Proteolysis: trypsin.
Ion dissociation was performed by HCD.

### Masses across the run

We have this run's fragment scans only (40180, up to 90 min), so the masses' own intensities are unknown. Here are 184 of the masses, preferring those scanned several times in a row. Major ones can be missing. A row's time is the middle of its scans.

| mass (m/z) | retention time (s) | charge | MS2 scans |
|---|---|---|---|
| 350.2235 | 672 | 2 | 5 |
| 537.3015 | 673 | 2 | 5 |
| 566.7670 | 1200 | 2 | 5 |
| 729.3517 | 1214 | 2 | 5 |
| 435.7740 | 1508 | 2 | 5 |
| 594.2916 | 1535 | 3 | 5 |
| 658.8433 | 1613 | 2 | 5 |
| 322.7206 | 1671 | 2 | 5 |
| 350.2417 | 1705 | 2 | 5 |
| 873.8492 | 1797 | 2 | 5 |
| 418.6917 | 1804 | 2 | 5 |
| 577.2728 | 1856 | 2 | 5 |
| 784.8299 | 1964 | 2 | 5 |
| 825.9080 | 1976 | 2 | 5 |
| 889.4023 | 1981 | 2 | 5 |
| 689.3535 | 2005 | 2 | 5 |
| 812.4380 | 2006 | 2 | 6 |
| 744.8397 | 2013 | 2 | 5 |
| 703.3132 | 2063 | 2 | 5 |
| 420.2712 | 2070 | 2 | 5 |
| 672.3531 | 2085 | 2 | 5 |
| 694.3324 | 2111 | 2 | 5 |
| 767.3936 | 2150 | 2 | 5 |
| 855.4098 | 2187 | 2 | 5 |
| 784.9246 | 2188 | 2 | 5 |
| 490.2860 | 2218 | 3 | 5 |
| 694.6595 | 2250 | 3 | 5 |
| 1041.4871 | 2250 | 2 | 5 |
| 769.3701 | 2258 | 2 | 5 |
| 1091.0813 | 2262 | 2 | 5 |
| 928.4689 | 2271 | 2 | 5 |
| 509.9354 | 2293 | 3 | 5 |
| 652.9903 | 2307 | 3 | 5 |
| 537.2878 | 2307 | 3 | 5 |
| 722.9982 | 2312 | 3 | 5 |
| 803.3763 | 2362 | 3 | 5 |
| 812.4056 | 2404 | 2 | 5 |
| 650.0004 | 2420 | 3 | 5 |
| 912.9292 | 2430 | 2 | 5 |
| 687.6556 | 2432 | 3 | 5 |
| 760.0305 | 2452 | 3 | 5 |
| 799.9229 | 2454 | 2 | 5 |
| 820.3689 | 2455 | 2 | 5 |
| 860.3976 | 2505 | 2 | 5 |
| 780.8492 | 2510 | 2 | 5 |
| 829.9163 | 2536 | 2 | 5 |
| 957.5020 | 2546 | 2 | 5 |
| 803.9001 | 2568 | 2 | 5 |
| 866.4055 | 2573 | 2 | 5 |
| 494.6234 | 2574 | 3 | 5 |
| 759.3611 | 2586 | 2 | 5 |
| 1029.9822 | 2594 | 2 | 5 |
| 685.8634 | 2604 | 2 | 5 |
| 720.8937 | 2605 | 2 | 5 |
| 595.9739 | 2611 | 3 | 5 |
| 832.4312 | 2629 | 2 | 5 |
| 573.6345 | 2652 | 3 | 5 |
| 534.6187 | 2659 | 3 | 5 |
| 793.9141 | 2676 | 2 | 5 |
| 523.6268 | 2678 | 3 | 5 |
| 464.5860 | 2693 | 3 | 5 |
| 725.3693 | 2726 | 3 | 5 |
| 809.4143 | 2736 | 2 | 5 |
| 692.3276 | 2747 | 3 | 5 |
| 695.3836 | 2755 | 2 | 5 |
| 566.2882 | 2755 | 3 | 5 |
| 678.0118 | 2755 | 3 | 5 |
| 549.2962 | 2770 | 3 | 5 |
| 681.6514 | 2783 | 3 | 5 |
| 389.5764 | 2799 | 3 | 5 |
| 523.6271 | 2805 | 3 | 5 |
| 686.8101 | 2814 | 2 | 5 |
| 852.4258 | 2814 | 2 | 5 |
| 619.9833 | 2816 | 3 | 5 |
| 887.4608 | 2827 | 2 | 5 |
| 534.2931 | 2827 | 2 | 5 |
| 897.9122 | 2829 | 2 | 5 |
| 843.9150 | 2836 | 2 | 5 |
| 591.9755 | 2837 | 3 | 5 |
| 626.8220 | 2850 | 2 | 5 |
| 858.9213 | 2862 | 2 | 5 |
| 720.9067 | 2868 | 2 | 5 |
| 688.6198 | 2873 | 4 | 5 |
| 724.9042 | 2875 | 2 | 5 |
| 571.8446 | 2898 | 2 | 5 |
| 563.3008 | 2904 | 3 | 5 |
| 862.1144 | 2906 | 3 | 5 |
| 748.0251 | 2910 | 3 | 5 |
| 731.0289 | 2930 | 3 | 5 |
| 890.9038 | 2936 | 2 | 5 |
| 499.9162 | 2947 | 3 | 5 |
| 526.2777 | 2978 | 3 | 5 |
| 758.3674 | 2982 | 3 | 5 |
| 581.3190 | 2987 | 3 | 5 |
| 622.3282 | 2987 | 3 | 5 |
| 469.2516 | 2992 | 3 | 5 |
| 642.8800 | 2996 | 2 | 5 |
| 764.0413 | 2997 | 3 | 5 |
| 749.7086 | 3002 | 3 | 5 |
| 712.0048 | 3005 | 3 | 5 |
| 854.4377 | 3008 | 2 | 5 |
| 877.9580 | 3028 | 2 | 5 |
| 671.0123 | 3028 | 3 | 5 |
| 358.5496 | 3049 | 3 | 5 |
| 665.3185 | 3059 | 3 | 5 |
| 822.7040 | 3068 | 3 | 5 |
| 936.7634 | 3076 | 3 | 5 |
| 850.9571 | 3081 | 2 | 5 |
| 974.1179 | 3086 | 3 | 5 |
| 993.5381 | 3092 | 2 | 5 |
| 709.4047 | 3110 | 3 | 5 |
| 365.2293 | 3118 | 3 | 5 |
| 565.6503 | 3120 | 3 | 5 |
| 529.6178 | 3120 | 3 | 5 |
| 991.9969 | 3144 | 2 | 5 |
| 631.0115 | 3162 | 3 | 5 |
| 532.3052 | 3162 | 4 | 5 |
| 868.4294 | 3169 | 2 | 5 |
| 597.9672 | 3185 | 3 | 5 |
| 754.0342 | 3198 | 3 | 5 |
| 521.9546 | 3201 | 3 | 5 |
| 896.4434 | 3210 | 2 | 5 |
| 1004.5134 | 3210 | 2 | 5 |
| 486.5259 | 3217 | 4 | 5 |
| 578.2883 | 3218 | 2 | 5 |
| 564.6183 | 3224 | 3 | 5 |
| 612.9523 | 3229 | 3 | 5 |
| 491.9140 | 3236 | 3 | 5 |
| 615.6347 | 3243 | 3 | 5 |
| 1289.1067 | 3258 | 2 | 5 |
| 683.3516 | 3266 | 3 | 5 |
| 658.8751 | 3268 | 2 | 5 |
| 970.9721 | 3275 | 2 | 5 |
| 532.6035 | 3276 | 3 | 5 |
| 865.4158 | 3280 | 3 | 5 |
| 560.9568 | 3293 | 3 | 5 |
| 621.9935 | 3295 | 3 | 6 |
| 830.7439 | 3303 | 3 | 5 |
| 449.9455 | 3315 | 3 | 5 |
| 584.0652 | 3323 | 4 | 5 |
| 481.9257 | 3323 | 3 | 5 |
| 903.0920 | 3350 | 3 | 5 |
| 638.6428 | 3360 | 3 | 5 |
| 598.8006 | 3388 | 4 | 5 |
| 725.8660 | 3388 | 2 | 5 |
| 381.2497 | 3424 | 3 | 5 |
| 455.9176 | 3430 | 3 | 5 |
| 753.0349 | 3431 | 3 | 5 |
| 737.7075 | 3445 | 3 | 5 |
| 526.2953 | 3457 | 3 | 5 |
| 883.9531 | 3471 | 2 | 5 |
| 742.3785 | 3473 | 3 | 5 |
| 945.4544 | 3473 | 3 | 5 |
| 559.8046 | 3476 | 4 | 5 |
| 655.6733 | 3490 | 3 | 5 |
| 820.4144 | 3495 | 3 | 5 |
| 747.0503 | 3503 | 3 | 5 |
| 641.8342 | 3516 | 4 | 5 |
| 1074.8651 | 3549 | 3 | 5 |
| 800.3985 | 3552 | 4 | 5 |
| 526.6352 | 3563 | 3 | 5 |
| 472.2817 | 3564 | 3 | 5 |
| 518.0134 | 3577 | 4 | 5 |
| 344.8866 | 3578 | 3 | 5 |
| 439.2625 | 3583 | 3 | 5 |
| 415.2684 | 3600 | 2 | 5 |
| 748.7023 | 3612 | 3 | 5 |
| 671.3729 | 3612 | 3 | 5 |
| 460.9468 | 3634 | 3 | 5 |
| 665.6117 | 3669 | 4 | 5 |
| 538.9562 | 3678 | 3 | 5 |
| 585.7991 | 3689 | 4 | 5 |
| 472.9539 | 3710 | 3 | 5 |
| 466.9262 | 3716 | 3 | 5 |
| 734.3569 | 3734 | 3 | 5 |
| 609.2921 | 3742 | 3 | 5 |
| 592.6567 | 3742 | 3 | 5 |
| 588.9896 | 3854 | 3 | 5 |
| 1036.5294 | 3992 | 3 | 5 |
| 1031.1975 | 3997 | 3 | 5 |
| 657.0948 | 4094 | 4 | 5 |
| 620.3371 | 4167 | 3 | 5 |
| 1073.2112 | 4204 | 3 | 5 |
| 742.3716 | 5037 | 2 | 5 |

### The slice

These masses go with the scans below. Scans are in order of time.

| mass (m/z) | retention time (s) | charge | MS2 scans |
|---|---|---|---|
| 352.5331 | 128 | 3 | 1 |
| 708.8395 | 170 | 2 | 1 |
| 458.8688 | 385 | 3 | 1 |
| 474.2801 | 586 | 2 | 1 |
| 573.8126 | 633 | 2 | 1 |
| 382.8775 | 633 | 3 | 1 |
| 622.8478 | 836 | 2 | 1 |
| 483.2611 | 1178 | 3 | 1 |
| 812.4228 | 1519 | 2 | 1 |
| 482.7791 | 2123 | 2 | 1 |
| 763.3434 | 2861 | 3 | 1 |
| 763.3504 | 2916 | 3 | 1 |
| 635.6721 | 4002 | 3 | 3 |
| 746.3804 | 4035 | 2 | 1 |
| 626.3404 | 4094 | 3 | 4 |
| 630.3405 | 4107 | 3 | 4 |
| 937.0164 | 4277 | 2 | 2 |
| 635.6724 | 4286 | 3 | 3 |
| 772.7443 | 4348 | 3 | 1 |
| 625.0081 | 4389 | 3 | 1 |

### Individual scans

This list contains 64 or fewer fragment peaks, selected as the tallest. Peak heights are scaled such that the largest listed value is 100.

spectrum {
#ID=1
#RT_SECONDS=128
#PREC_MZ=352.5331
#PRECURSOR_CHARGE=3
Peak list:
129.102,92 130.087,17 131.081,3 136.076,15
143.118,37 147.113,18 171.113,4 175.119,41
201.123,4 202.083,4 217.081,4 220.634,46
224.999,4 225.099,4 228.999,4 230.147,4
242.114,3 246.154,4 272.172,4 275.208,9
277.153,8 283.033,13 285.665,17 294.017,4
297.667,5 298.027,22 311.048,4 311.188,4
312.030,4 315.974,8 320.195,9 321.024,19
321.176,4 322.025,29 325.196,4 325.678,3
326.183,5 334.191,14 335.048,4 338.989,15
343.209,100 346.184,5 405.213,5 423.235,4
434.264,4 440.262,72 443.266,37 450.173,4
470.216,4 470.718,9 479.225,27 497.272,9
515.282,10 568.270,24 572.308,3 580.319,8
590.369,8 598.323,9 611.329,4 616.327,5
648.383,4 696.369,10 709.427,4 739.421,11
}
Call: KTVEGTPPAR, high
Identified fragments:
- 343.209: y(3)+
- 440.262: y(4)+
- 220.634: y(4)++
- 175.119: y(1)+
- 515.282: b(5)+
- 497.272: b(5)-H2O+
- 580.319: y(6)-H2O+
- 326.183: y(3)-NH3+
- 405.213: y(8)-NH3++
- 616.327: b(6)+
- 246.154: y(2)+
- 325.196: y(3)-H2O+
- 423.235: y(4)-NH3+
- 230.147: b(2)+

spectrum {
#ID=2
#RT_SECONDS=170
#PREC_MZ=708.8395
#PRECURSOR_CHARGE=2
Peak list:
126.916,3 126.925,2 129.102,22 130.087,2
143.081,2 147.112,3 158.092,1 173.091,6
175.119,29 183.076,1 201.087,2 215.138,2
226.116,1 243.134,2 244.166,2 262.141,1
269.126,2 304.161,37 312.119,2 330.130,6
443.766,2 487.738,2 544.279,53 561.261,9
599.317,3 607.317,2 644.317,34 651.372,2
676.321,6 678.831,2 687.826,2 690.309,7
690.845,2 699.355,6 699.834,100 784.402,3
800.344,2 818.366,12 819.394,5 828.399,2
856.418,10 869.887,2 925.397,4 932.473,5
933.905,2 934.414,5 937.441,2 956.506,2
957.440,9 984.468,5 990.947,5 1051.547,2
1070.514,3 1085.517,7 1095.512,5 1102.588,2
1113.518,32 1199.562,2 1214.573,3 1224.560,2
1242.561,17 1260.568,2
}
Call: EAEIRQEQEER, high
Identified fragments:
- 699.834: precursor-H2O++
- 544.279: y(8)++
- 304.161: y(2)+
- 644.317: y(10)++
- 1113.518: b(9)+
- 175.119: y(1)+
- 1242.561: b(10)+
- 818.366: y(6)+
- 856.418: b(7)+
- 957.440: y(7)-NH3+
- 561.261: y(4)+
- 690.309: y(5)+
- 1085.517: a(9)+
- 330.130: b(3)+
- 173.091: a(2)+
- 984.468: b(8)+
- 1095.512: b(9)-H2O+
- 1214.573: a(10)+
- 599.317: b(5)+
- 1070.514: y(8)-NH3+
- 1224.560: b(10)-H2O+
- 1199.562: y(9)-NH3+
- 215.138: internal EI-CO
- 312.119: b(3)-H2O+
- 201.087: b(2)+
- 243.134: internal EI
- 487.738: y(7)++
- 158.092: y(1)-NH3+
- 183.076: b(2)-H2O+

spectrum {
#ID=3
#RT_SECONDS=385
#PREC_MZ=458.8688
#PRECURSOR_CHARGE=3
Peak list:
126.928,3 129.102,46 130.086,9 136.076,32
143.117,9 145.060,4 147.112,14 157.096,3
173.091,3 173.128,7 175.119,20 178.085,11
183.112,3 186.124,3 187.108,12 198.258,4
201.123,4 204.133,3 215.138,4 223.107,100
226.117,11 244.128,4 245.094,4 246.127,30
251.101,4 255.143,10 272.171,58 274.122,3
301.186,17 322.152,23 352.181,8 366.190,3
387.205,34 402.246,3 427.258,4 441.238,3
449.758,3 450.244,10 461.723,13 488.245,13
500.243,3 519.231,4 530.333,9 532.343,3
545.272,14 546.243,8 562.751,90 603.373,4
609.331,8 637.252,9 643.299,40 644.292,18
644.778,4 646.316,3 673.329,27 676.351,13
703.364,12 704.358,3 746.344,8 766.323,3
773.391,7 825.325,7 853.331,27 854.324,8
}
Call: SYSDRYDSEPR, high
Identified fragments:
- 223.107: a(2)+
- 562.751: y(9)++
- 272.171: y(2)+
- 136.076: Imm-Y
- 175.119: y(1)+
- 644.292: y(10)++
- 488.245: y(4)+
- 461.723: y(7)++
- 255.143: y(2)-NH3+
- 251.101: b(2)+
- 519.231: y(8)++
- 766.323: y(6)+

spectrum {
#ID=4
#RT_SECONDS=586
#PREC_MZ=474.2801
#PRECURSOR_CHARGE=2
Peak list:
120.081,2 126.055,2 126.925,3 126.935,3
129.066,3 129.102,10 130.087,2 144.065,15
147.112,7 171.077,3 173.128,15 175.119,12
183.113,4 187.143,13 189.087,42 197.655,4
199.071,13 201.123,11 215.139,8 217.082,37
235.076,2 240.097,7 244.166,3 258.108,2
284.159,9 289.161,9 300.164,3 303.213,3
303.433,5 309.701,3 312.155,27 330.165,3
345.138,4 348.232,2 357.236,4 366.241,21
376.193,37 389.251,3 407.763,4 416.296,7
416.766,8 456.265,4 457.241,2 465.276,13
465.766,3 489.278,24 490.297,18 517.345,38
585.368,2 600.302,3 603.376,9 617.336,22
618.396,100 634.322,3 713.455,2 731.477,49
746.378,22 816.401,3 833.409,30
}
Call: DTLTTIRK, high
Identified fragments:
- 618.396: y(5)+
- 731.477: y(6)+
- 189.087: a(2)+
- 517.345: y(4)+
- 217.082: b(2)+
- 312.155: b(3)-H2O+
- 366.241: y(6)++
- 187.143: internal TL-CO
- 199.071: b(2)-H2O+
- 465.276: precursor-H2O++
- 129.102: y(1)-H2O+
- 215.139: internal TL
- 416.766: y(7)++
- 416.296: y(3)+
- 147.112: y(1)+
- 357.236: y(6)-H2O++
- 407.763: y(7)-H2O++
- 303.213: y(2)+
- 309.701: y(5)++
- 465.766: precursor-NH3++
- 330.165: b(3)+
- 713.455: y(6)-H2O+
- 130.087: y(1)-NH3+

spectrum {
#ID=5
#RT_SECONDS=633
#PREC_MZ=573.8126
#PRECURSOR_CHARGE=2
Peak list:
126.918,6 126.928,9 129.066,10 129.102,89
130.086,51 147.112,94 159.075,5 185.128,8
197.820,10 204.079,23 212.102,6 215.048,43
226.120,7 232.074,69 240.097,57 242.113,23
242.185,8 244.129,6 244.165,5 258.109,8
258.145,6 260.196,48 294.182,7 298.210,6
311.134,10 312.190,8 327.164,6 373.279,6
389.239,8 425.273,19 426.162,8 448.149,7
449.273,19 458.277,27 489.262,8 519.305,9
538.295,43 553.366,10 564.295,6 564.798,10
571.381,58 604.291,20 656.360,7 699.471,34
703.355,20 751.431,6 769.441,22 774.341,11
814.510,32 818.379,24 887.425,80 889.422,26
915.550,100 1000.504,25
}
Call: AC[Carbamidomethyl]TDKPTLIK, high
Identified fragments:
- 915.550: y(8)+
- 147.112: y(1)+
- 129.102: y(1)-H2O+
- 887.425: b(8)+
- 232.074: b(2)+
- 571.381: y(5)+
- 130.086: y(1)-NH3+
- 260.196: y(2)+
- 538.295: y(9)++
- 699.471: y(6)+
- 814.510: y(7)+
- 458.277: y(8)++
- 1000.504: b(9)+
- 204.079: a(2)+
- 449.273: y(8)-H2O++
- 425.273: internal PTLI
- 774.341: b(7)+
- 553.366: y(5)-H2O+
- 564.798: precursor-H2O++
- 312.190: internal PTL
- 242.185: y(2)-H2O+
- 448.149: b(4)+
- 294.182: internal PTL-H2O
- 373.279: y(3)+
- 244.129: internal DK

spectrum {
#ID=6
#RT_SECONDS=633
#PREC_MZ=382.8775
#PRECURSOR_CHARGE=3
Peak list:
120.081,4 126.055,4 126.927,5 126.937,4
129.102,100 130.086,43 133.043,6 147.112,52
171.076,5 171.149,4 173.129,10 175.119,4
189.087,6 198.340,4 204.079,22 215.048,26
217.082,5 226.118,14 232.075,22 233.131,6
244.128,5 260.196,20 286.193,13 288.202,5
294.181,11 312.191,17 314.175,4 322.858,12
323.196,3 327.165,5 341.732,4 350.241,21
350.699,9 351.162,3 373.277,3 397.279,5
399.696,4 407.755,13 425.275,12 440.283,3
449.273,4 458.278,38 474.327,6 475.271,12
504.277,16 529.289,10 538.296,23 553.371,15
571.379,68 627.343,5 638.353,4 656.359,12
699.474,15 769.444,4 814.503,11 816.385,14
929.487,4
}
The same neutral mass as scan 5, at another charge and at about the same time. Shared peaks include scan 5's y(1)+, y(2)+, y(3)+, y(5)+, y(6)+, y(7)+, y(8)++ and y(9)++.
Call: AC[Carbamidomethyl]TDKPTLIK, high
Identified fragments:
- 129.102: y(1)-H2O+
- 571.379: y(5)+
- 147.112: y(1)+
- 130.086: y(1)-NH3+
- 458.278: y(8)++
- 538.296: y(9)++
- 232.075: b(2)+
- 204.079: a(2)+
- 350.241: y(6)++
- 260.196: y(2)+
- 312.191: internal PTL
- 699.474: y(6)+
- 553.371: y(5)-H2O+
- 407.755: y(7)++
- 286.193: y(5)++
- 425.275: internal PTLI
- 294.181: internal PTL-H2O
- 814.503: y(7)+
- 529.289: y(9)-H2O++
- 474.327: y(4)+
- 133.043: Imm-C(cam)
- 189.087: internal TD-CO
- 244.128: internal DK
- 217.082: internal TD
- 449.273: y(8)-H2O++
- 440.283: internal KPTL
- 373.277: y(3)+

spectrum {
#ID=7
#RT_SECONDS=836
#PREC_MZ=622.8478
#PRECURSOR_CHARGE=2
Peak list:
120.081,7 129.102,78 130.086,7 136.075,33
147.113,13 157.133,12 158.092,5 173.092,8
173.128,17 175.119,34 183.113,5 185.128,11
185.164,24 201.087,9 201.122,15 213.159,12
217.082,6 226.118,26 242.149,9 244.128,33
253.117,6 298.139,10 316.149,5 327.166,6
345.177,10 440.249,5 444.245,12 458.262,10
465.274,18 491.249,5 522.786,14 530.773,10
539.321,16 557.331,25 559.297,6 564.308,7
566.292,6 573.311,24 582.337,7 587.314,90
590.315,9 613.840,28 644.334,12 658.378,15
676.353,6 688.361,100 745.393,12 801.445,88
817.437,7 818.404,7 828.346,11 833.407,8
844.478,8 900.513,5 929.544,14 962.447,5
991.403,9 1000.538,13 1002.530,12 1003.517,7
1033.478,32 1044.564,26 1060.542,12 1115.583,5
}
Call: VTDKLTPVTDR, high
Identified fragments:
- 688.361: y(6)+
- 587.314: y(5)+
- 801.445: y(7)+
- 175.119: y(1)+
- 244.128: internal DK
- 613.840: precursor-H2O++
- 1044.564: y(9)+
- 557.331: b(5)+
- 573.311: y(10)++
- 465.274: y(8)++
- 173.128: a(2)+
- 539.321: b(5)-H2O+
- 201.122: b(2)+
- 658.378: b(6)+
- 929.544: y(8)+
- 522.786: y(9)++
- 444.245: b(4)+
- 298.139: b(3)-H2O+
- 458.262: internal TDKL
- 345.177: internal TDK
- 564.308: y(10)-H2O++
- 327.166: internal TDK-H2O
- 217.082: internal TD
- 158.092: y(1)-NH3+
- 183.113: b(2)-H2O+
- 316.149: b(3)+

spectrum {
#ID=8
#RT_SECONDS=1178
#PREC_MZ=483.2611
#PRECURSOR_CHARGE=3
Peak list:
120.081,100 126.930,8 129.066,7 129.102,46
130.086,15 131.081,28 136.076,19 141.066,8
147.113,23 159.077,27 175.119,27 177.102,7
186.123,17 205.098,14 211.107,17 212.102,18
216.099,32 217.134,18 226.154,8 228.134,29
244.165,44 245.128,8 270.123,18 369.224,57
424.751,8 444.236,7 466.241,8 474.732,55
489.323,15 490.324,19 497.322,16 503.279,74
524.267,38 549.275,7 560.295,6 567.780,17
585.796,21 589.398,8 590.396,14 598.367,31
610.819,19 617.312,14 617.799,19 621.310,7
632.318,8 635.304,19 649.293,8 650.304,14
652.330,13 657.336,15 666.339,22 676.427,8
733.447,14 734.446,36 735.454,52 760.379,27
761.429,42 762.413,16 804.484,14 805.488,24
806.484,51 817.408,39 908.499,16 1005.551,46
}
Call: VQTNPFYTKPPR, high
Identified fragments:
- 120.081: Imm-F
- 503.279: y(8)++
- 369.224: y(3)+
- 1005.551: y(8)+
- 761.429: y(6)+
- 598.367: y(5)+
- 228.134: b(2)+
- 175.119: y(1)+
- 666.339: y(11)-NH3++
- 136.076: Imm-Y
- 610.819: y(10)++
- 211.107: b(2)-NH3+
- 497.322: y(4)+
- 908.499: y(7)+
- 560.295: y(9)++

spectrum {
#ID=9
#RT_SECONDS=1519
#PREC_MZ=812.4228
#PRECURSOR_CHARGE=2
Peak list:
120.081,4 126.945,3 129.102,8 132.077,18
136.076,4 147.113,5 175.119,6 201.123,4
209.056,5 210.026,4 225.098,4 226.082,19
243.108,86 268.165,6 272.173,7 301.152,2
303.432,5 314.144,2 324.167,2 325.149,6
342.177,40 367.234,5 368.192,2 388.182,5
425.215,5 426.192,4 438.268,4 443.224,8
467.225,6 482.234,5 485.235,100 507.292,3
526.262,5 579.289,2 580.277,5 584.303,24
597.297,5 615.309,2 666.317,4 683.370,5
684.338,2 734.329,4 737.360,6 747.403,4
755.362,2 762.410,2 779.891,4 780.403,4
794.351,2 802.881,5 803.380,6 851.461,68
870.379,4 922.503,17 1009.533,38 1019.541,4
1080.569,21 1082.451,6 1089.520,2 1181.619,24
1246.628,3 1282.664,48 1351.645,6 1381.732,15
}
Call: no reliable match

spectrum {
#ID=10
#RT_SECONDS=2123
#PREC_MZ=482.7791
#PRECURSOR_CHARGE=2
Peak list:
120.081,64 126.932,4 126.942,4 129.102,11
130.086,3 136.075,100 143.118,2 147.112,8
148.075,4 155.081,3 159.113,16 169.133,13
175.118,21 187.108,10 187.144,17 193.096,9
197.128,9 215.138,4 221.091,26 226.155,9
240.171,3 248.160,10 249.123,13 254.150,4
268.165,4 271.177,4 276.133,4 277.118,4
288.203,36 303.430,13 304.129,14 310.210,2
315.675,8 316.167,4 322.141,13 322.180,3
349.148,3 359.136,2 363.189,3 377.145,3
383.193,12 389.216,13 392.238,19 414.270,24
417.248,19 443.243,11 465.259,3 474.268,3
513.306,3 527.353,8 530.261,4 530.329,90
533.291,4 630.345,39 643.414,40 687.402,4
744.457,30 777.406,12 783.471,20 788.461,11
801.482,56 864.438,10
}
Call: YGTILEIR, high
Identified fragments:
- 136.075: Imm-Y
- 530.329: y(4)+
- 801.482: y(7)+
- 643.414: y(5)+
- 288.203: y(2)+
- 744.457: y(6)+
- 221.091: b(2)+
- 175.118: y(1)+
- 783.471: y(7)-H2O+
- 417.248: y(3)+
- 392.238: y(7)-H2O++
- 187.144: internal TI-CO
- 304.129: b(3)-H2O+
- 322.141: b(3)+
- 193.096: a(2)+
- 197.128: internal TI-H2O
- 215.138: internal TI
- 271.177: y(2)-NH3+
- 513.306: y(4)-NH3+
- 474.268: precursor-NH3++

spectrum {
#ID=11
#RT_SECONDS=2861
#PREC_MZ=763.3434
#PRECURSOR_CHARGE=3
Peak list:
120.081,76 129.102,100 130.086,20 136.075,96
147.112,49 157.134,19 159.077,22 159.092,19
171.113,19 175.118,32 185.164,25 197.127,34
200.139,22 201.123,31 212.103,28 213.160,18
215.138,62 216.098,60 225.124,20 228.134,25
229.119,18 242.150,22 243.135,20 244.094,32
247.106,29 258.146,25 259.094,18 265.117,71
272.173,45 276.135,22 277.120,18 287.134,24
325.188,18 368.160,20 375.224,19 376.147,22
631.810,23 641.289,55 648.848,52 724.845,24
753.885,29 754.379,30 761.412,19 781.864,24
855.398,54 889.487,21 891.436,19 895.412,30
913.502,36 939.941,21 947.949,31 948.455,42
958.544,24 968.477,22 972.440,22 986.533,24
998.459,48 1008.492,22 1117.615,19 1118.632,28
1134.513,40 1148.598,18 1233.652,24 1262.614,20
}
Call: EYTGQFNWKDQC[Carbamidomethyl]ENLVEK, fairly high
Identified fragments:
- 129.102: y(1)-H2O+
- 136.075: Imm-Y
- 120.081: Imm-F
- 265.117: a(2)+
- 855.398: y(13)++
- 147.112: y(1)+
- 998.459: y(16)++
- 948.455: y(15)++ isotope
- 1134.513: y(9)+
- 947.949: y(15)++
- 258.146: y(2)-H2O+
- 781.864: y(12)++
- 724.845: y(11)++
- 287.134: internal TGQ
- 631.810: y(10)++
- 376.147: b(3)-H2O+
- 130.086: y(1)-NH3+
- 1262.614: y(10)+
- 891.436: y(7)+
- 375.224: y(3)+
- 159.092: Imm-W

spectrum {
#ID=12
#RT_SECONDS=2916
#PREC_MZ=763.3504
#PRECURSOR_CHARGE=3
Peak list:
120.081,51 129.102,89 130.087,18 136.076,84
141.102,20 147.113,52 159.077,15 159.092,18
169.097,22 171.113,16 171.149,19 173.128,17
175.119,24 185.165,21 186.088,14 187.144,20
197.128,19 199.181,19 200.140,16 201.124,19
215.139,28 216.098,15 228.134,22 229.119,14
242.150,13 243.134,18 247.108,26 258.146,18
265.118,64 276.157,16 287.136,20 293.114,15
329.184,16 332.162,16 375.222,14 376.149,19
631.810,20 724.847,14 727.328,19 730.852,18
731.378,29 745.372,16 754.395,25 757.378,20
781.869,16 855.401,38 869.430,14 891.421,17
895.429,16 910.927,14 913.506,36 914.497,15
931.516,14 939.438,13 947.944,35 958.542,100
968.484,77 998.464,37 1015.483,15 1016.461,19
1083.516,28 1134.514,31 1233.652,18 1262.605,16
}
Same precursor as scan 11. Recurring here: scan 11's y(9)+, y(10)+, y(10)++, y(11)++, y(12)++, y(13)++, y(15)++ and y(16)++.
Call: EYTGQFNWKDQC[Carbamidomethyl]ENLVEK, high
Identified fragments:
- 129.102: y(1)-H2O+
- 136.076: Imm-Y
- 265.118: a(2)+
- 147.113: y(1)+
- 120.081: Imm-F
- 855.401: y(13)++
- 998.464: y(16)++
- 947.944: y(15)++
- 1134.514: y(9)+
- 631.810: y(10)++
- 287.136: internal TGQ
- 376.149: b(3)-H2O+
- 159.092: Imm-W
- 130.087: y(1)-NH3+
- 258.146: y(2)-H2O+
- 891.421: y(7)+
- 781.869: y(12)++
- 276.157: y(2)+
- 1262.605: y(10)+
- 293.114: b(2)+
- 375.222: y(3)+
- 910.927: y(14)-NH3++
- 724.847: y(11)++
- 939.438: y(15)-NH3++

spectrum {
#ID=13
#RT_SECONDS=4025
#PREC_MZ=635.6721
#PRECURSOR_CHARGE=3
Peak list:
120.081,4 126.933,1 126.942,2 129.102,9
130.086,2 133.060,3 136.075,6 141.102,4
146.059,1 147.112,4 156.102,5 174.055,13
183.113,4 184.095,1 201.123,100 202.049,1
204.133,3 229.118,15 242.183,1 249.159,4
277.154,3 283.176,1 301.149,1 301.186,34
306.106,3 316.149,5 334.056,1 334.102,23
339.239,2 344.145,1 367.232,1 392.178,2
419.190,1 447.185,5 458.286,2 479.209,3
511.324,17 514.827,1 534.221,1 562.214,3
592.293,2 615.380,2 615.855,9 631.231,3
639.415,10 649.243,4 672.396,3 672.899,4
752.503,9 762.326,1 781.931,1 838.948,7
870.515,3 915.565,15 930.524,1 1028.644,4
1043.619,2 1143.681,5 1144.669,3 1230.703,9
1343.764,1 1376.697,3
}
Call: DIDW[Dioxidation]LSDIYLKPLPGK, fairly high
Identified fragments:
- 201.123: a(2)+
- 301.186: y(3)+
- 334.102: internal DW[Dioxidation]
- 511.324: y(5)+
- 915.565: y(8)+
- 229.118: b(2)+
- 639.415: y(6)+
- 1230.703: y(11)+
- 615.855: y(11)++
- 129.102: y(1)-H2O+
- 752.503: y(7)+
- 838.948: y(14)++
- 136.075: Imm-Y
- 447.185: internal IDW[Dioxidation]
- 316.149: a(3)+
- 1143.681: y(10)+
- 147.112: y(1)+
- 1028.644: y(9)+
- 249.159: internal IY-CO
- 672.899: y(12)++ isotope
- 672.396: y(12)++
- 306.106: internal DW[Dioxidation]-CO
- 479.209: internal SDIY
- 204.133: y(2)+
- 562.214: b(4)+
- 277.154: internal IY
- 339.239: internal LKP
- 458.286: y(8)++
- 392.178: internal DIY
- 130.086: y(1)-NH3+
- 344.145: b(3)+
- 419.190: internal W[Dioxidation]LS
- 283.176: y(3)-H2O+
- 514.827: y(9)++
- 534.221: a(4)+
- 762.326: b(6)+
- 242.183: internal LK

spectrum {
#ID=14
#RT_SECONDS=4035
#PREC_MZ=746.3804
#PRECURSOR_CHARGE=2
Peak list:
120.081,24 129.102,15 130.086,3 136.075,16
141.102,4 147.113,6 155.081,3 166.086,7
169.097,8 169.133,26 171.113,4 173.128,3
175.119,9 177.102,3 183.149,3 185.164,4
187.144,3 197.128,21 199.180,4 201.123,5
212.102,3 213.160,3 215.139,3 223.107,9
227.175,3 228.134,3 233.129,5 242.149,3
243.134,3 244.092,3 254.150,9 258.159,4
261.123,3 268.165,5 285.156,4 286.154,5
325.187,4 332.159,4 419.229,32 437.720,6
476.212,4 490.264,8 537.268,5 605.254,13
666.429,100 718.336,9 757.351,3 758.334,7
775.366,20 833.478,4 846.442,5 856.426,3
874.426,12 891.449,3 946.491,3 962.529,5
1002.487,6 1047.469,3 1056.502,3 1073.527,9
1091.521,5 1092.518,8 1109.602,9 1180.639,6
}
Call: AFEQELGVQAPVGF, high
Identified fragments:
- 419.229: y(4)+
- 120.081: Imm-F
- 775.366: b(7)+
- 605.254: b(5)+
- 874.426: b(8)+
- 1073.527: b(10)+
- 254.150: internal PVG
- 718.336: b(6)+
- 223.107: y(2)+
- 490.264: y(5)+
- 166.086: y(1)+
- 758.334: b(7)-NH3+
- 1002.487: b(9)+
- 268.165: internal APV
- 476.212: b(4)+
- 285.156: internal GVQ
- 325.187: internal APVG
- 1056.502: b(10)-NH3+
- 757.351: b(7)-H2O+
- 856.426: b(8)-H2O+

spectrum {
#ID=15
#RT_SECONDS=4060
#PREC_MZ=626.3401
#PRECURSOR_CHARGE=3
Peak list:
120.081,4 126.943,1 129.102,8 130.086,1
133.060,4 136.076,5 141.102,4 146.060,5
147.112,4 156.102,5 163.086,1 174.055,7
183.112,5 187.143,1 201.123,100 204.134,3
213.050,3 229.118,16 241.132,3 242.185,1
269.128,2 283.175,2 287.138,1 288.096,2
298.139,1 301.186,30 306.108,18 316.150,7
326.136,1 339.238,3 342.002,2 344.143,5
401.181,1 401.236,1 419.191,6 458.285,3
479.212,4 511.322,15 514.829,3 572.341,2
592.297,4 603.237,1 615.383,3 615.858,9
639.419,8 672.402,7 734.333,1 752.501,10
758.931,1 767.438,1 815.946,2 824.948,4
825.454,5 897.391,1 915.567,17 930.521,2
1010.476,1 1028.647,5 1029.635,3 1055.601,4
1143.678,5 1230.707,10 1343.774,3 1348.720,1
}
Compared with scan 13, the neutral mass is about 28.00 Da lighter. The peaks in common include scan 13's y(8)+, y(8)++, y(9)+, y(9)++, y(10)+, y(11)+, y(11)++ and y(12)++. Moved by the same mass, divided by the ion's charge: that scan's b(6)+ to 734.333, y(14)++ to 824.948.
Call: DIDW[Trp->Kynurenin]LSDIYLKPLPGK, fairly high
Identified fragments:
- 201.123: a(2)+
- 301.186: y(3)+
- 306.108: internal DW[Trp->Kynurenin]
- 915.567: y(8)+
- 229.118: b(2)+
- 511.322: y(5)+
- 752.501: y(7)+
- 1230.707: y(11)+
- 615.858: y(11)++
- 639.419: y(6)+
- 129.102: y(1)-H2O+
- 316.150: a(3)+
- 672.402: y(12)++
- 419.191: internal IDW[Trp->Kynurenin]
- 136.076: Imm-Y
- 1028.647: y(9)+
- 344.143: b(3)+
- 1143.678: y(10)+
- 825.454: y(14)++ isotope
- 147.112: y(1)+
- 824.948: y(14)++
- 479.212: internal SDIY
- 204.134: y(2)+
- 458.285: y(8)++
- 514.829: y(9)++
- 339.238: internal LKP
- 815.946: y(14)-H2O++
- 572.341: y(10)++
- 283.175: y(3)-H2O+
- 130.086: y(1)-NH3+
- 242.185: internal LK
- 734.333: b(6)+
- 767.438: y(13)++
- 758.931: y(13)-NH3++
- 326.136: b(3)-H2O+

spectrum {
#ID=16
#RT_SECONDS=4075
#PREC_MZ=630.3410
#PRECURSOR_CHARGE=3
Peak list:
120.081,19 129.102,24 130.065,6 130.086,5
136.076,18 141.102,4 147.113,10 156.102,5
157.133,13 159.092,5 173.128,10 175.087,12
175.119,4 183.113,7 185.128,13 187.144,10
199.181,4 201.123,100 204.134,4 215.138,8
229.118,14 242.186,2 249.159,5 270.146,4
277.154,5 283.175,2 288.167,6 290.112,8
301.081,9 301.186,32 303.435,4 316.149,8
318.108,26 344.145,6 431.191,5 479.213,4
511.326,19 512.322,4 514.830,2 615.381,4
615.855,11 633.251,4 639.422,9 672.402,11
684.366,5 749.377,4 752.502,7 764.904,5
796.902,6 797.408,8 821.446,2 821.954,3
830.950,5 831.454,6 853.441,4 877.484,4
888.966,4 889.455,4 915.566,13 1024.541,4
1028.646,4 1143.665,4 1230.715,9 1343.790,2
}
Against scan 15, this peptide measures about 12.00 Da heavier. Shared peaks include that scan's y(7)+, y(8)+, y(9)+, y(9)++, y(10)+, y(11)+, y(11)++ and y(12)++. Shifted by that mass, divided by the ion's charge: that scan's y(14)++ to 830.950.
Call: DIDW[Oxidation]LSDIYLKPLPGK, fairly high
Identified fragments:
- 201.123: a(2)+
- 301.186: y(3)+
- 318.108: internal DW[Oxidation]
- 129.102: y(1)-H2O+
- 511.326: y(5)+
- 136.076: Imm-Y
- 229.118: b(2)+
- 915.566: y(8)+
- 615.855: y(11)++
- 672.402: y(12)++
- 147.113: y(1)+
- 639.422: y(6)+
- 1230.715: y(11)+
- 290.112: internal DW[Oxidation]-CO
- 316.149: a(3)+
- 752.502: y(7)+
- 831.454: y(14)++ isotope
- 344.145: b(3)+
- 130.086: y(1)-NH3+
- 159.092: Imm-W
- 277.154: internal IY
- 830.950: y(14)++
- 431.191: internal IDW[Oxidation]
- 249.159: internal IY-CO
- 204.134: y(2)+
- 479.213: internal SDIY
- 1143.665: y(10)+
- 1028.646: y(9)+
- 821.954: y(14)-H2O++
- 283.175: y(3)-H2O+
- 242.186: internal LK
- 1343.790: y(12)+
- 514.830: y(9)++

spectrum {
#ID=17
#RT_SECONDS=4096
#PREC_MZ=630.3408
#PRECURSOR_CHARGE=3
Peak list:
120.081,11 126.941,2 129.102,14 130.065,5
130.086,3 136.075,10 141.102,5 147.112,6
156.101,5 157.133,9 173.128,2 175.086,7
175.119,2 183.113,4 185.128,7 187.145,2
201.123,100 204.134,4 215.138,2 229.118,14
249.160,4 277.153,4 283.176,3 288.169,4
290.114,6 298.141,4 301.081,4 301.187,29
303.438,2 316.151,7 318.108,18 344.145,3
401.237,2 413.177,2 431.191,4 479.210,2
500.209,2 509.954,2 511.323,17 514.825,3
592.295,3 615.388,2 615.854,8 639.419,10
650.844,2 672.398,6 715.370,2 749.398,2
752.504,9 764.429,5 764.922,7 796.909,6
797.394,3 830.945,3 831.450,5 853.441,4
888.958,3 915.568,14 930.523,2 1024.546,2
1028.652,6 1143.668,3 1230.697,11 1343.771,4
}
The same precursor as scan 16 and at about the same time. The peaks in common include scan 16's y(9)+, y(9)++, y(10)+, y(11)+, y(11)++, y(12)+, y(12)++ and y(14)++.
Call: DIDW[Oxidation]LSDIYLKPLPGK, fairly high
Identified fragments:
- 201.123: a(2)+
- 301.187: y(3)+
- 318.108: internal DW[Oxidation]
- 511.323: y(5)+
- 229.118: b(2)+
- 129.102: y(1)-H2O+
- 915.568: y(8)+
- 1230.697: y(11)+
- 639.419: y(6)+
- 136.075: Imm-Y
- 752.504: y(7)+
- 615.854: y(11)++
- 764.922: y(13)-NH3++
- 316.151: a(3)+
- 290.114: internal DW[Oxidation]-CO
- 147.112: y(1)+
- 1028.652: y(9)+
- 672.398: y(12)++
- 831.450: y(14)++ isotope
- 764.429: y(13)-H2O++
- 431.191: internal IDW[Oxidation]
- 249.160: internal IY-CO
- 204.134: y(2)+
- 277.153: internal IY
- 1343.771: y(12)+
- 344.145: b(3)+
- 830.945: y(14)++
- 1143.668: y(10)+
- 514.825: y(9)++
- 283.176: y(3)-H2O+
- 130.086: y(1)-NH3+
- 479.210: internal SDIY

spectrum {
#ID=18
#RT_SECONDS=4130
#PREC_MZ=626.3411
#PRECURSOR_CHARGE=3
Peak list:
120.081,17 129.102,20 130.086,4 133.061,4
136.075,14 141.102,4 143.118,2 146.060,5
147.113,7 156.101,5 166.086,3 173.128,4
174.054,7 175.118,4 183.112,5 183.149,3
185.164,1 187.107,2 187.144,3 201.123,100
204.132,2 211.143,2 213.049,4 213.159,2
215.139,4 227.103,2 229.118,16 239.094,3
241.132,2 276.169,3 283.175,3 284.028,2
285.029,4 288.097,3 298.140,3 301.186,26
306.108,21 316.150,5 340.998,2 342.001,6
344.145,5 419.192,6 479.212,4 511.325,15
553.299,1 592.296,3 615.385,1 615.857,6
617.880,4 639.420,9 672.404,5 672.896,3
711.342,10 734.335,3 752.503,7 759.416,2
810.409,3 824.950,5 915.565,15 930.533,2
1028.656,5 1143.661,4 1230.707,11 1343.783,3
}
The same precursor as scan 15. Shared peaks include scan 15's y(6)+, y(7)+, y(8)+, y(9)+, y(11)+, y(11)++, y(12)++ and y(14)++.
Call: DIDW[Trp->Kynurenin]LSDIYLKPLPGK, fairly high
Identified fragments:
- 201.123: a(2)+
- 301.186: y(3)+
- 306.108: internal DW[Trp->Kynurenin]
- 129.102: y(1)-H2O+
- 229.118: b(2)+
- 511.325: y(5)+
- 915.565: y(8)+
- 136.075: Imm-Y
- 1230.707: y(11)+
- 639.420: y(6)+
- 147.113: y(1)+
- 752.503: y(7)+
- 419.192: internal IDW[Trp->Kynurenin]
- 615.857: y(11)++
- 824.950: y(14)++
- 316.150: a(3)+
- 672.404: y(12)++
- 344.145: b(3)+
- 1028.656: y(9)+
- 130.086: y(1)-NH3+
- 479.212: internal SDIY
- 1343.783: y(12)+
- 183.149: internal PL-CO
- 283.175: y(3)-H2O+
- 734.335: b(6)+
- 204.132: y(2)+
- 187.107: y(2)-NH3+
- 211.143: internal PL

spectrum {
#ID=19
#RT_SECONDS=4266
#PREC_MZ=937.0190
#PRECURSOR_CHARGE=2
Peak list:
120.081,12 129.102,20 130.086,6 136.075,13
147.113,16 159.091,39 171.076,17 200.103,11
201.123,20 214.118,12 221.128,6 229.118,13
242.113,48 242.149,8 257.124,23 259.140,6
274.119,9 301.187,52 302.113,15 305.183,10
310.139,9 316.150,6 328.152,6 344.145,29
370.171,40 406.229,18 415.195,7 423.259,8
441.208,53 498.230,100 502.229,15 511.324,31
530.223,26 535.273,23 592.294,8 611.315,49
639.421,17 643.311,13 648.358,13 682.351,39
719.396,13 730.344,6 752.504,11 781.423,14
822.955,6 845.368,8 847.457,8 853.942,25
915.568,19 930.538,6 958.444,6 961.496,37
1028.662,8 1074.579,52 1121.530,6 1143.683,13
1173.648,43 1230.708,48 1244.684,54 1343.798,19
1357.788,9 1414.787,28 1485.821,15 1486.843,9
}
Relative to scan 15, this peptide measures about 3.98 Da lighter. Shared peaks include that scan's y(3)+, y(5)+, y(6)+, y(7)+, y(8)+, y(9)+, y(10)+ and y(11)+. Moved by the same mass, divided by the ion's charge: that scan's b(6)+ to 730.344, y(14)++ to 822.955.
Call: DIDWLSDIYLKPLPGK, fairly high
Identified fragments:
- 301.187: y(3)+
- 1230.708: y(11)+
- 159.091: Imm-W
- 511.324: y(5)+
- 344.145: b(3)+
- 530.223: b(4)+
- 129.102: y(1)-H2O+
- 201.123: a(2)+
- 915.568: y(8)+
- 1343.798: y(12)+
- 639.421: y(6)+
- 147.113: y(1)+
- 502.229: a(4)+
- 229.118: b(2)+
- 643.311: b(5)+
- 136.075: Imm-Y
- 1143.683: y(10)+
- 752.504: y(7)+
- 1028.662: y(9)+
- 845.368: b(7)+
- 415.195: internal IDW
- 130.086: y(1)-NH3+
- 822.955: y(14)++
- 958.444: b(8)+
- 316.150: a(3)+
- 730.344: b(6)+
- 1121.530: b(9)+

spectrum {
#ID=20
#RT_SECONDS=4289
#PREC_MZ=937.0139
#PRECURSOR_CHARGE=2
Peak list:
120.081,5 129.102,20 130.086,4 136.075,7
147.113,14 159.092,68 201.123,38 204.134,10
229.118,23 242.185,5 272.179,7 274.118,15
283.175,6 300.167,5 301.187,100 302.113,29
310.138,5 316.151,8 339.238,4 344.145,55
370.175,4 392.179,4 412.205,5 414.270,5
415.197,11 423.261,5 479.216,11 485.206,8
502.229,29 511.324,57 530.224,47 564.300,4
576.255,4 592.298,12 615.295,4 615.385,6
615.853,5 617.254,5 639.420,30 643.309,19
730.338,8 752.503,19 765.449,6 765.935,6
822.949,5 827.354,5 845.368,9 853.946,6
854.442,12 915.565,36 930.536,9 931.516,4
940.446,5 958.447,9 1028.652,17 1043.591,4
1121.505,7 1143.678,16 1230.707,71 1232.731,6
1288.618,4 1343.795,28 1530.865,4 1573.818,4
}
The same precursor as scan 19 and at about the same time. Shared peaks include that scan's y(6)+, y(7)+, y(8)+, y(9)+, y(10)+, y(11)+, y(12)+ and y(14)++.
Call: DIDWLSDIYLKPLPGK, high
Identified fragments:
- 301.187: y(3)+
- 1230.707: y(11)+
- 159.092: Imm-W
- 511.324: y(5)+
- 344.145: b(3)+
- 530.224: b(4)+
- 201.123: a(2)+
- 915.565: y(8)+
- 639.420: y(6)+
- 302.113: internal DW
- 502.229: a(4)+
- 1343.795: y(12)+
- 229.118: b(2)+
- 129.102: y(1)-H2O+
- 643.309: b(5)+
- 752.503: y(7)+
- 1028.652: y(9)+
- 1143.678: y(10)+
- 274.118: internal DW-CO
- 147.113: y(1)+
- 415.197: internal IDW
- 479.216: internal SDIY
- 204.134: y(2)+
- 845.368: b(7)+
- 958.447: b(8)+
- 730.338: b(6)+
- 316.151: a(3)+
- 136.075: Imm-Y
- 1121.505: b(9)+
- 283.175: y(3)-H2O+
- 615.853: y(11)++
- 940.446: b(8)-H2O+
- 822.949: y(14)++
- 242.185: internal LK
- 827.354: b(7)-H2O+
- 414.270: y(4)+
- 339.238: internal LKP
- 130.086: y(1)-NH3+
- 392.179: internal DIY

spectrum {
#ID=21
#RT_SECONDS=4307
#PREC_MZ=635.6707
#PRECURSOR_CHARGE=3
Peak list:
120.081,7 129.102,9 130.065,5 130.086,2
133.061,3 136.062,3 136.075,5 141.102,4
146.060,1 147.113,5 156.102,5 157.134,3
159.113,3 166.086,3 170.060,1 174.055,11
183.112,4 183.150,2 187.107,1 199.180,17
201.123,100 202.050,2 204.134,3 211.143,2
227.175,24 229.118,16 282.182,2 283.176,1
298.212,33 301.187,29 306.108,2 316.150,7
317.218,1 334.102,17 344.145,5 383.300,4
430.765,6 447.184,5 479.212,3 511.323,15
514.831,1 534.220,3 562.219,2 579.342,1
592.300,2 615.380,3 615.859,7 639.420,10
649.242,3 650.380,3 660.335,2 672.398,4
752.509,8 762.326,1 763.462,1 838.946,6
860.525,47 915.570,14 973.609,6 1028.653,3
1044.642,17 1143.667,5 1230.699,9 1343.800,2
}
The same precursor as scan 13, but 5 min later. Shared peaks include that scan's y(8)+, y(9)+, y(9)++, y(10)+, y(11)+, y(11)++, y(12)++ and y(14)++.
Call: DIDW[Dioxidation]LSDIYLKPLPGK, fairly high
Identified fragments:
- 201.123: a(2)+
- 301.187: y(3)+
- 334.102: internal DW[Dioxidation]
- 229.118: b(2)+
- 511.323: y(5)+
- 915.570: y(8)+
- 639.420: y(6)+
- 1230.699: y(11)+
- 129.102: y(1)-H2O+
- 752.509: y(7)+
- 615.859: y(11)++
- 316.150: a(3)+
- 838.946: y(14)++
- 147.113: y(1)+
- 447.184: internal IDW[Dioxidation]
- 136.075: Imm-Y
- 344.145: b(3)+
- 1143.667: y(10)+
- 672.398: y(12)++
- 204.134: y(2)+
- 1028.653: y(9)+
- 479.212: internal SDIY
- 534.220: a(4)+
- 306.108: internal DW[Dioxidation]-CO
- 130.086: y(1)-NH3+
- 211.143: internal PL
- 562.219: b(4)+
- 183.150: internal PL-CO
- 1343.800: y(12)+
- 283.176: y(3)-H2O+
- 187.107: y(2)-NH3+
- 762.326: b(6)+
- 514.831: y(9)++

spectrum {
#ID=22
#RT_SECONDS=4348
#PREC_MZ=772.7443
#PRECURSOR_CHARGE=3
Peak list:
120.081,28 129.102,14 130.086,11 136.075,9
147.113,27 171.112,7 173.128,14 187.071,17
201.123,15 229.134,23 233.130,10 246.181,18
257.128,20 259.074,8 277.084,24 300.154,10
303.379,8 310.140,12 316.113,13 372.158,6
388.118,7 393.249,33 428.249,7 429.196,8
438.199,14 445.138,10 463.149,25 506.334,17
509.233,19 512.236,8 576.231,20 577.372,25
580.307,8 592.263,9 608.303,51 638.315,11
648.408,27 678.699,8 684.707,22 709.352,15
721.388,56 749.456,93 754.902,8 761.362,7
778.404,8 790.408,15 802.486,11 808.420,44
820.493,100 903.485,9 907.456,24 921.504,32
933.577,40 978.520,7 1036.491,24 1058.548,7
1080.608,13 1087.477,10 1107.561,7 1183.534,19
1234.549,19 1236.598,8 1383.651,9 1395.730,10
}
Call: LSPPDQAVIGEEM[Oxidation]LATAALFVK, high
Identified fragments:
- 820.493: y(8)+
- 749.456: y(7)+
- 608.303: internal PPDQAV
- 808.420: b(8)+
- 933.577: y(9)+
- 393.249: y(3)+
- 921.504: b(9)+
- 120.081: Imm-F
- 648.408: y(6)+
- 147.113: y(1)+
- 577.372: y(5)+
- 463.149: internal GEEM[Oxidation]
- 277.084: internal EM[Oxidation]
- 509.233: internal PPDQA
- 246.181: y(2)+
- 187.071: internal GE
- 506.334: y(4)+
- 709.352: b(7)+
- 790.408: b(8)-H2O+
- 201.123: b(2)+
- 129.102: y(1)-H2O+
- 173.128: a(2)+
- 438.199: internal PPDQ
- 316.113: internal GEE
- 1080.608: y(10)+
- 310.140: internal PPD
- 130.086: y(1)-NH3+
- 638.315: b(6)+
- 802.486: y(8)-H2O+
- 1395.730: y(13)+
- 300.154: internal IGE
- 903.485: b(9)-H2O+
- 1383.651: b(13)+
- 754.902: y(14)++
- 429.196: internal IGEE
- 259.074: internal EM[Oxidation]-H2O
- 1236.598: b(12)+
- 1107.561: b(11)+
- 1058.548: y(20)++
- 171.112: internal AV
- 978.520: b(10)+

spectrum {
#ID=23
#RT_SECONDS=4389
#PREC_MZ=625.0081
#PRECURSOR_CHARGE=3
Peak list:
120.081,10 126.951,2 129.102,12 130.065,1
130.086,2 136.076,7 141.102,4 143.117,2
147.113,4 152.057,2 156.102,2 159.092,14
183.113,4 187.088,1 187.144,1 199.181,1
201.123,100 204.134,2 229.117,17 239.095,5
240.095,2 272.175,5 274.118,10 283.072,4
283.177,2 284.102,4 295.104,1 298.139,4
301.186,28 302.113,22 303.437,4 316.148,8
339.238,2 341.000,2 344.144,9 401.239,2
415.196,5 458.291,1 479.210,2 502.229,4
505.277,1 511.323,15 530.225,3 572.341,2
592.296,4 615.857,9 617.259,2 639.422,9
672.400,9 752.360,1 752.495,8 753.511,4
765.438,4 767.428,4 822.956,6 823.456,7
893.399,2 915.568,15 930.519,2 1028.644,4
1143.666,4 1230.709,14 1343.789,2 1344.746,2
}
Same neutral mass as scan 20, at another charge, but 2 min later. Shared peaks include scan 20's y(7)+, y(8)+, y(9)+, y(10)+, y(11)+, y(11)++, y(12)+ and y(14)++.
Call: DIDWLSDIYLKPLPGK, high
Identified fragments:
- 201.123: a(2)+
- 301.186: y(3)+
- 302.113: internal DW
- 229.117: b(2)+
- 915.568: y(8)+
- 511.323: y(5)+
- 1230.709: y(11)+
- 159.092: Imm-W
- 129.102: y(1)-H2O+
- 274.118: internal DW-CO
- 344.144: b(3)+
- 639.422: y(6)+
- 615.857: y(11)++
- 672.400: y(12)++
- 752.495: y(7)+
- 316.148: a(3)+
- 823.456: y(14)++ isotope
- 136.076: Imm-Y
- 822.956: y(14)++
- 415.196: internal IDW
- 147.113: y(1)+
- 1028.644: y(9)+
- 765.438: y(13)++
- 502.229: a(4)+
- 1143.666: y(10)+
- 530.225: b(4)+
- 204.134: y(2)+
- 572.341: y(10)++
- 339.238: internal LKP
- 1343.789: y(12)+
- 283.177: y(3)-H2O+
- 130.086: y(1)-NH3+
- 479.210: internal SDIY
- 458.291: y(8)++

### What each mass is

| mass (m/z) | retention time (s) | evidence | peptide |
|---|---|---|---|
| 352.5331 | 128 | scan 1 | KTVEGTPPAR |
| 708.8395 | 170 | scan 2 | EAEIRQEQEER |
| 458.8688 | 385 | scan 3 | SYSDRYDSEPR |
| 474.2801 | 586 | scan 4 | DTLTTIRK |
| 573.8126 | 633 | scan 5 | AC[Carbamidomethyl]TDKPTLIK |
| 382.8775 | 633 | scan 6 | AC[Carbamidomethyl]TDKPTLIK |
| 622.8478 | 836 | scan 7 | VTDKLTPVTDR |
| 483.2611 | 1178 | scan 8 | VQTNPFYTKPPR |
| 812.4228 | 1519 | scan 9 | not assigned |
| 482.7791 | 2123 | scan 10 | YGTILEIR |
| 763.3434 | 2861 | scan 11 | EYTGQFNWKDQC[Carbamidomethyl]ENLVEK |
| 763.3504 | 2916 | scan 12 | EYTGQFNWKDQC[Carbamidomethyl]ENLVEK |
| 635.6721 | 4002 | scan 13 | DIDW[Dioxidation]LSDIYLKPLPGK |
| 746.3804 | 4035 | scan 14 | AFEQELGVQAPVGF |
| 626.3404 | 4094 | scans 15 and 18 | DIDW[Trp->Kynurenin]LSDIYLKPLPGK |
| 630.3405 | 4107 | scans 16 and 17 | DIDW[Oxidation]LSDIYLKPLPGK |
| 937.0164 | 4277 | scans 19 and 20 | DIDWLSDIYLKPLPGK |
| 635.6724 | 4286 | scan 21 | DIDW[Dioxidation]LSDIYLKPLPGK |
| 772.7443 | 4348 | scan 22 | LSPPDQAVIGEEM[Oxidation]LATAALFVK |
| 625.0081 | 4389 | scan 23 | DIDWLSDIYLKPLPGK |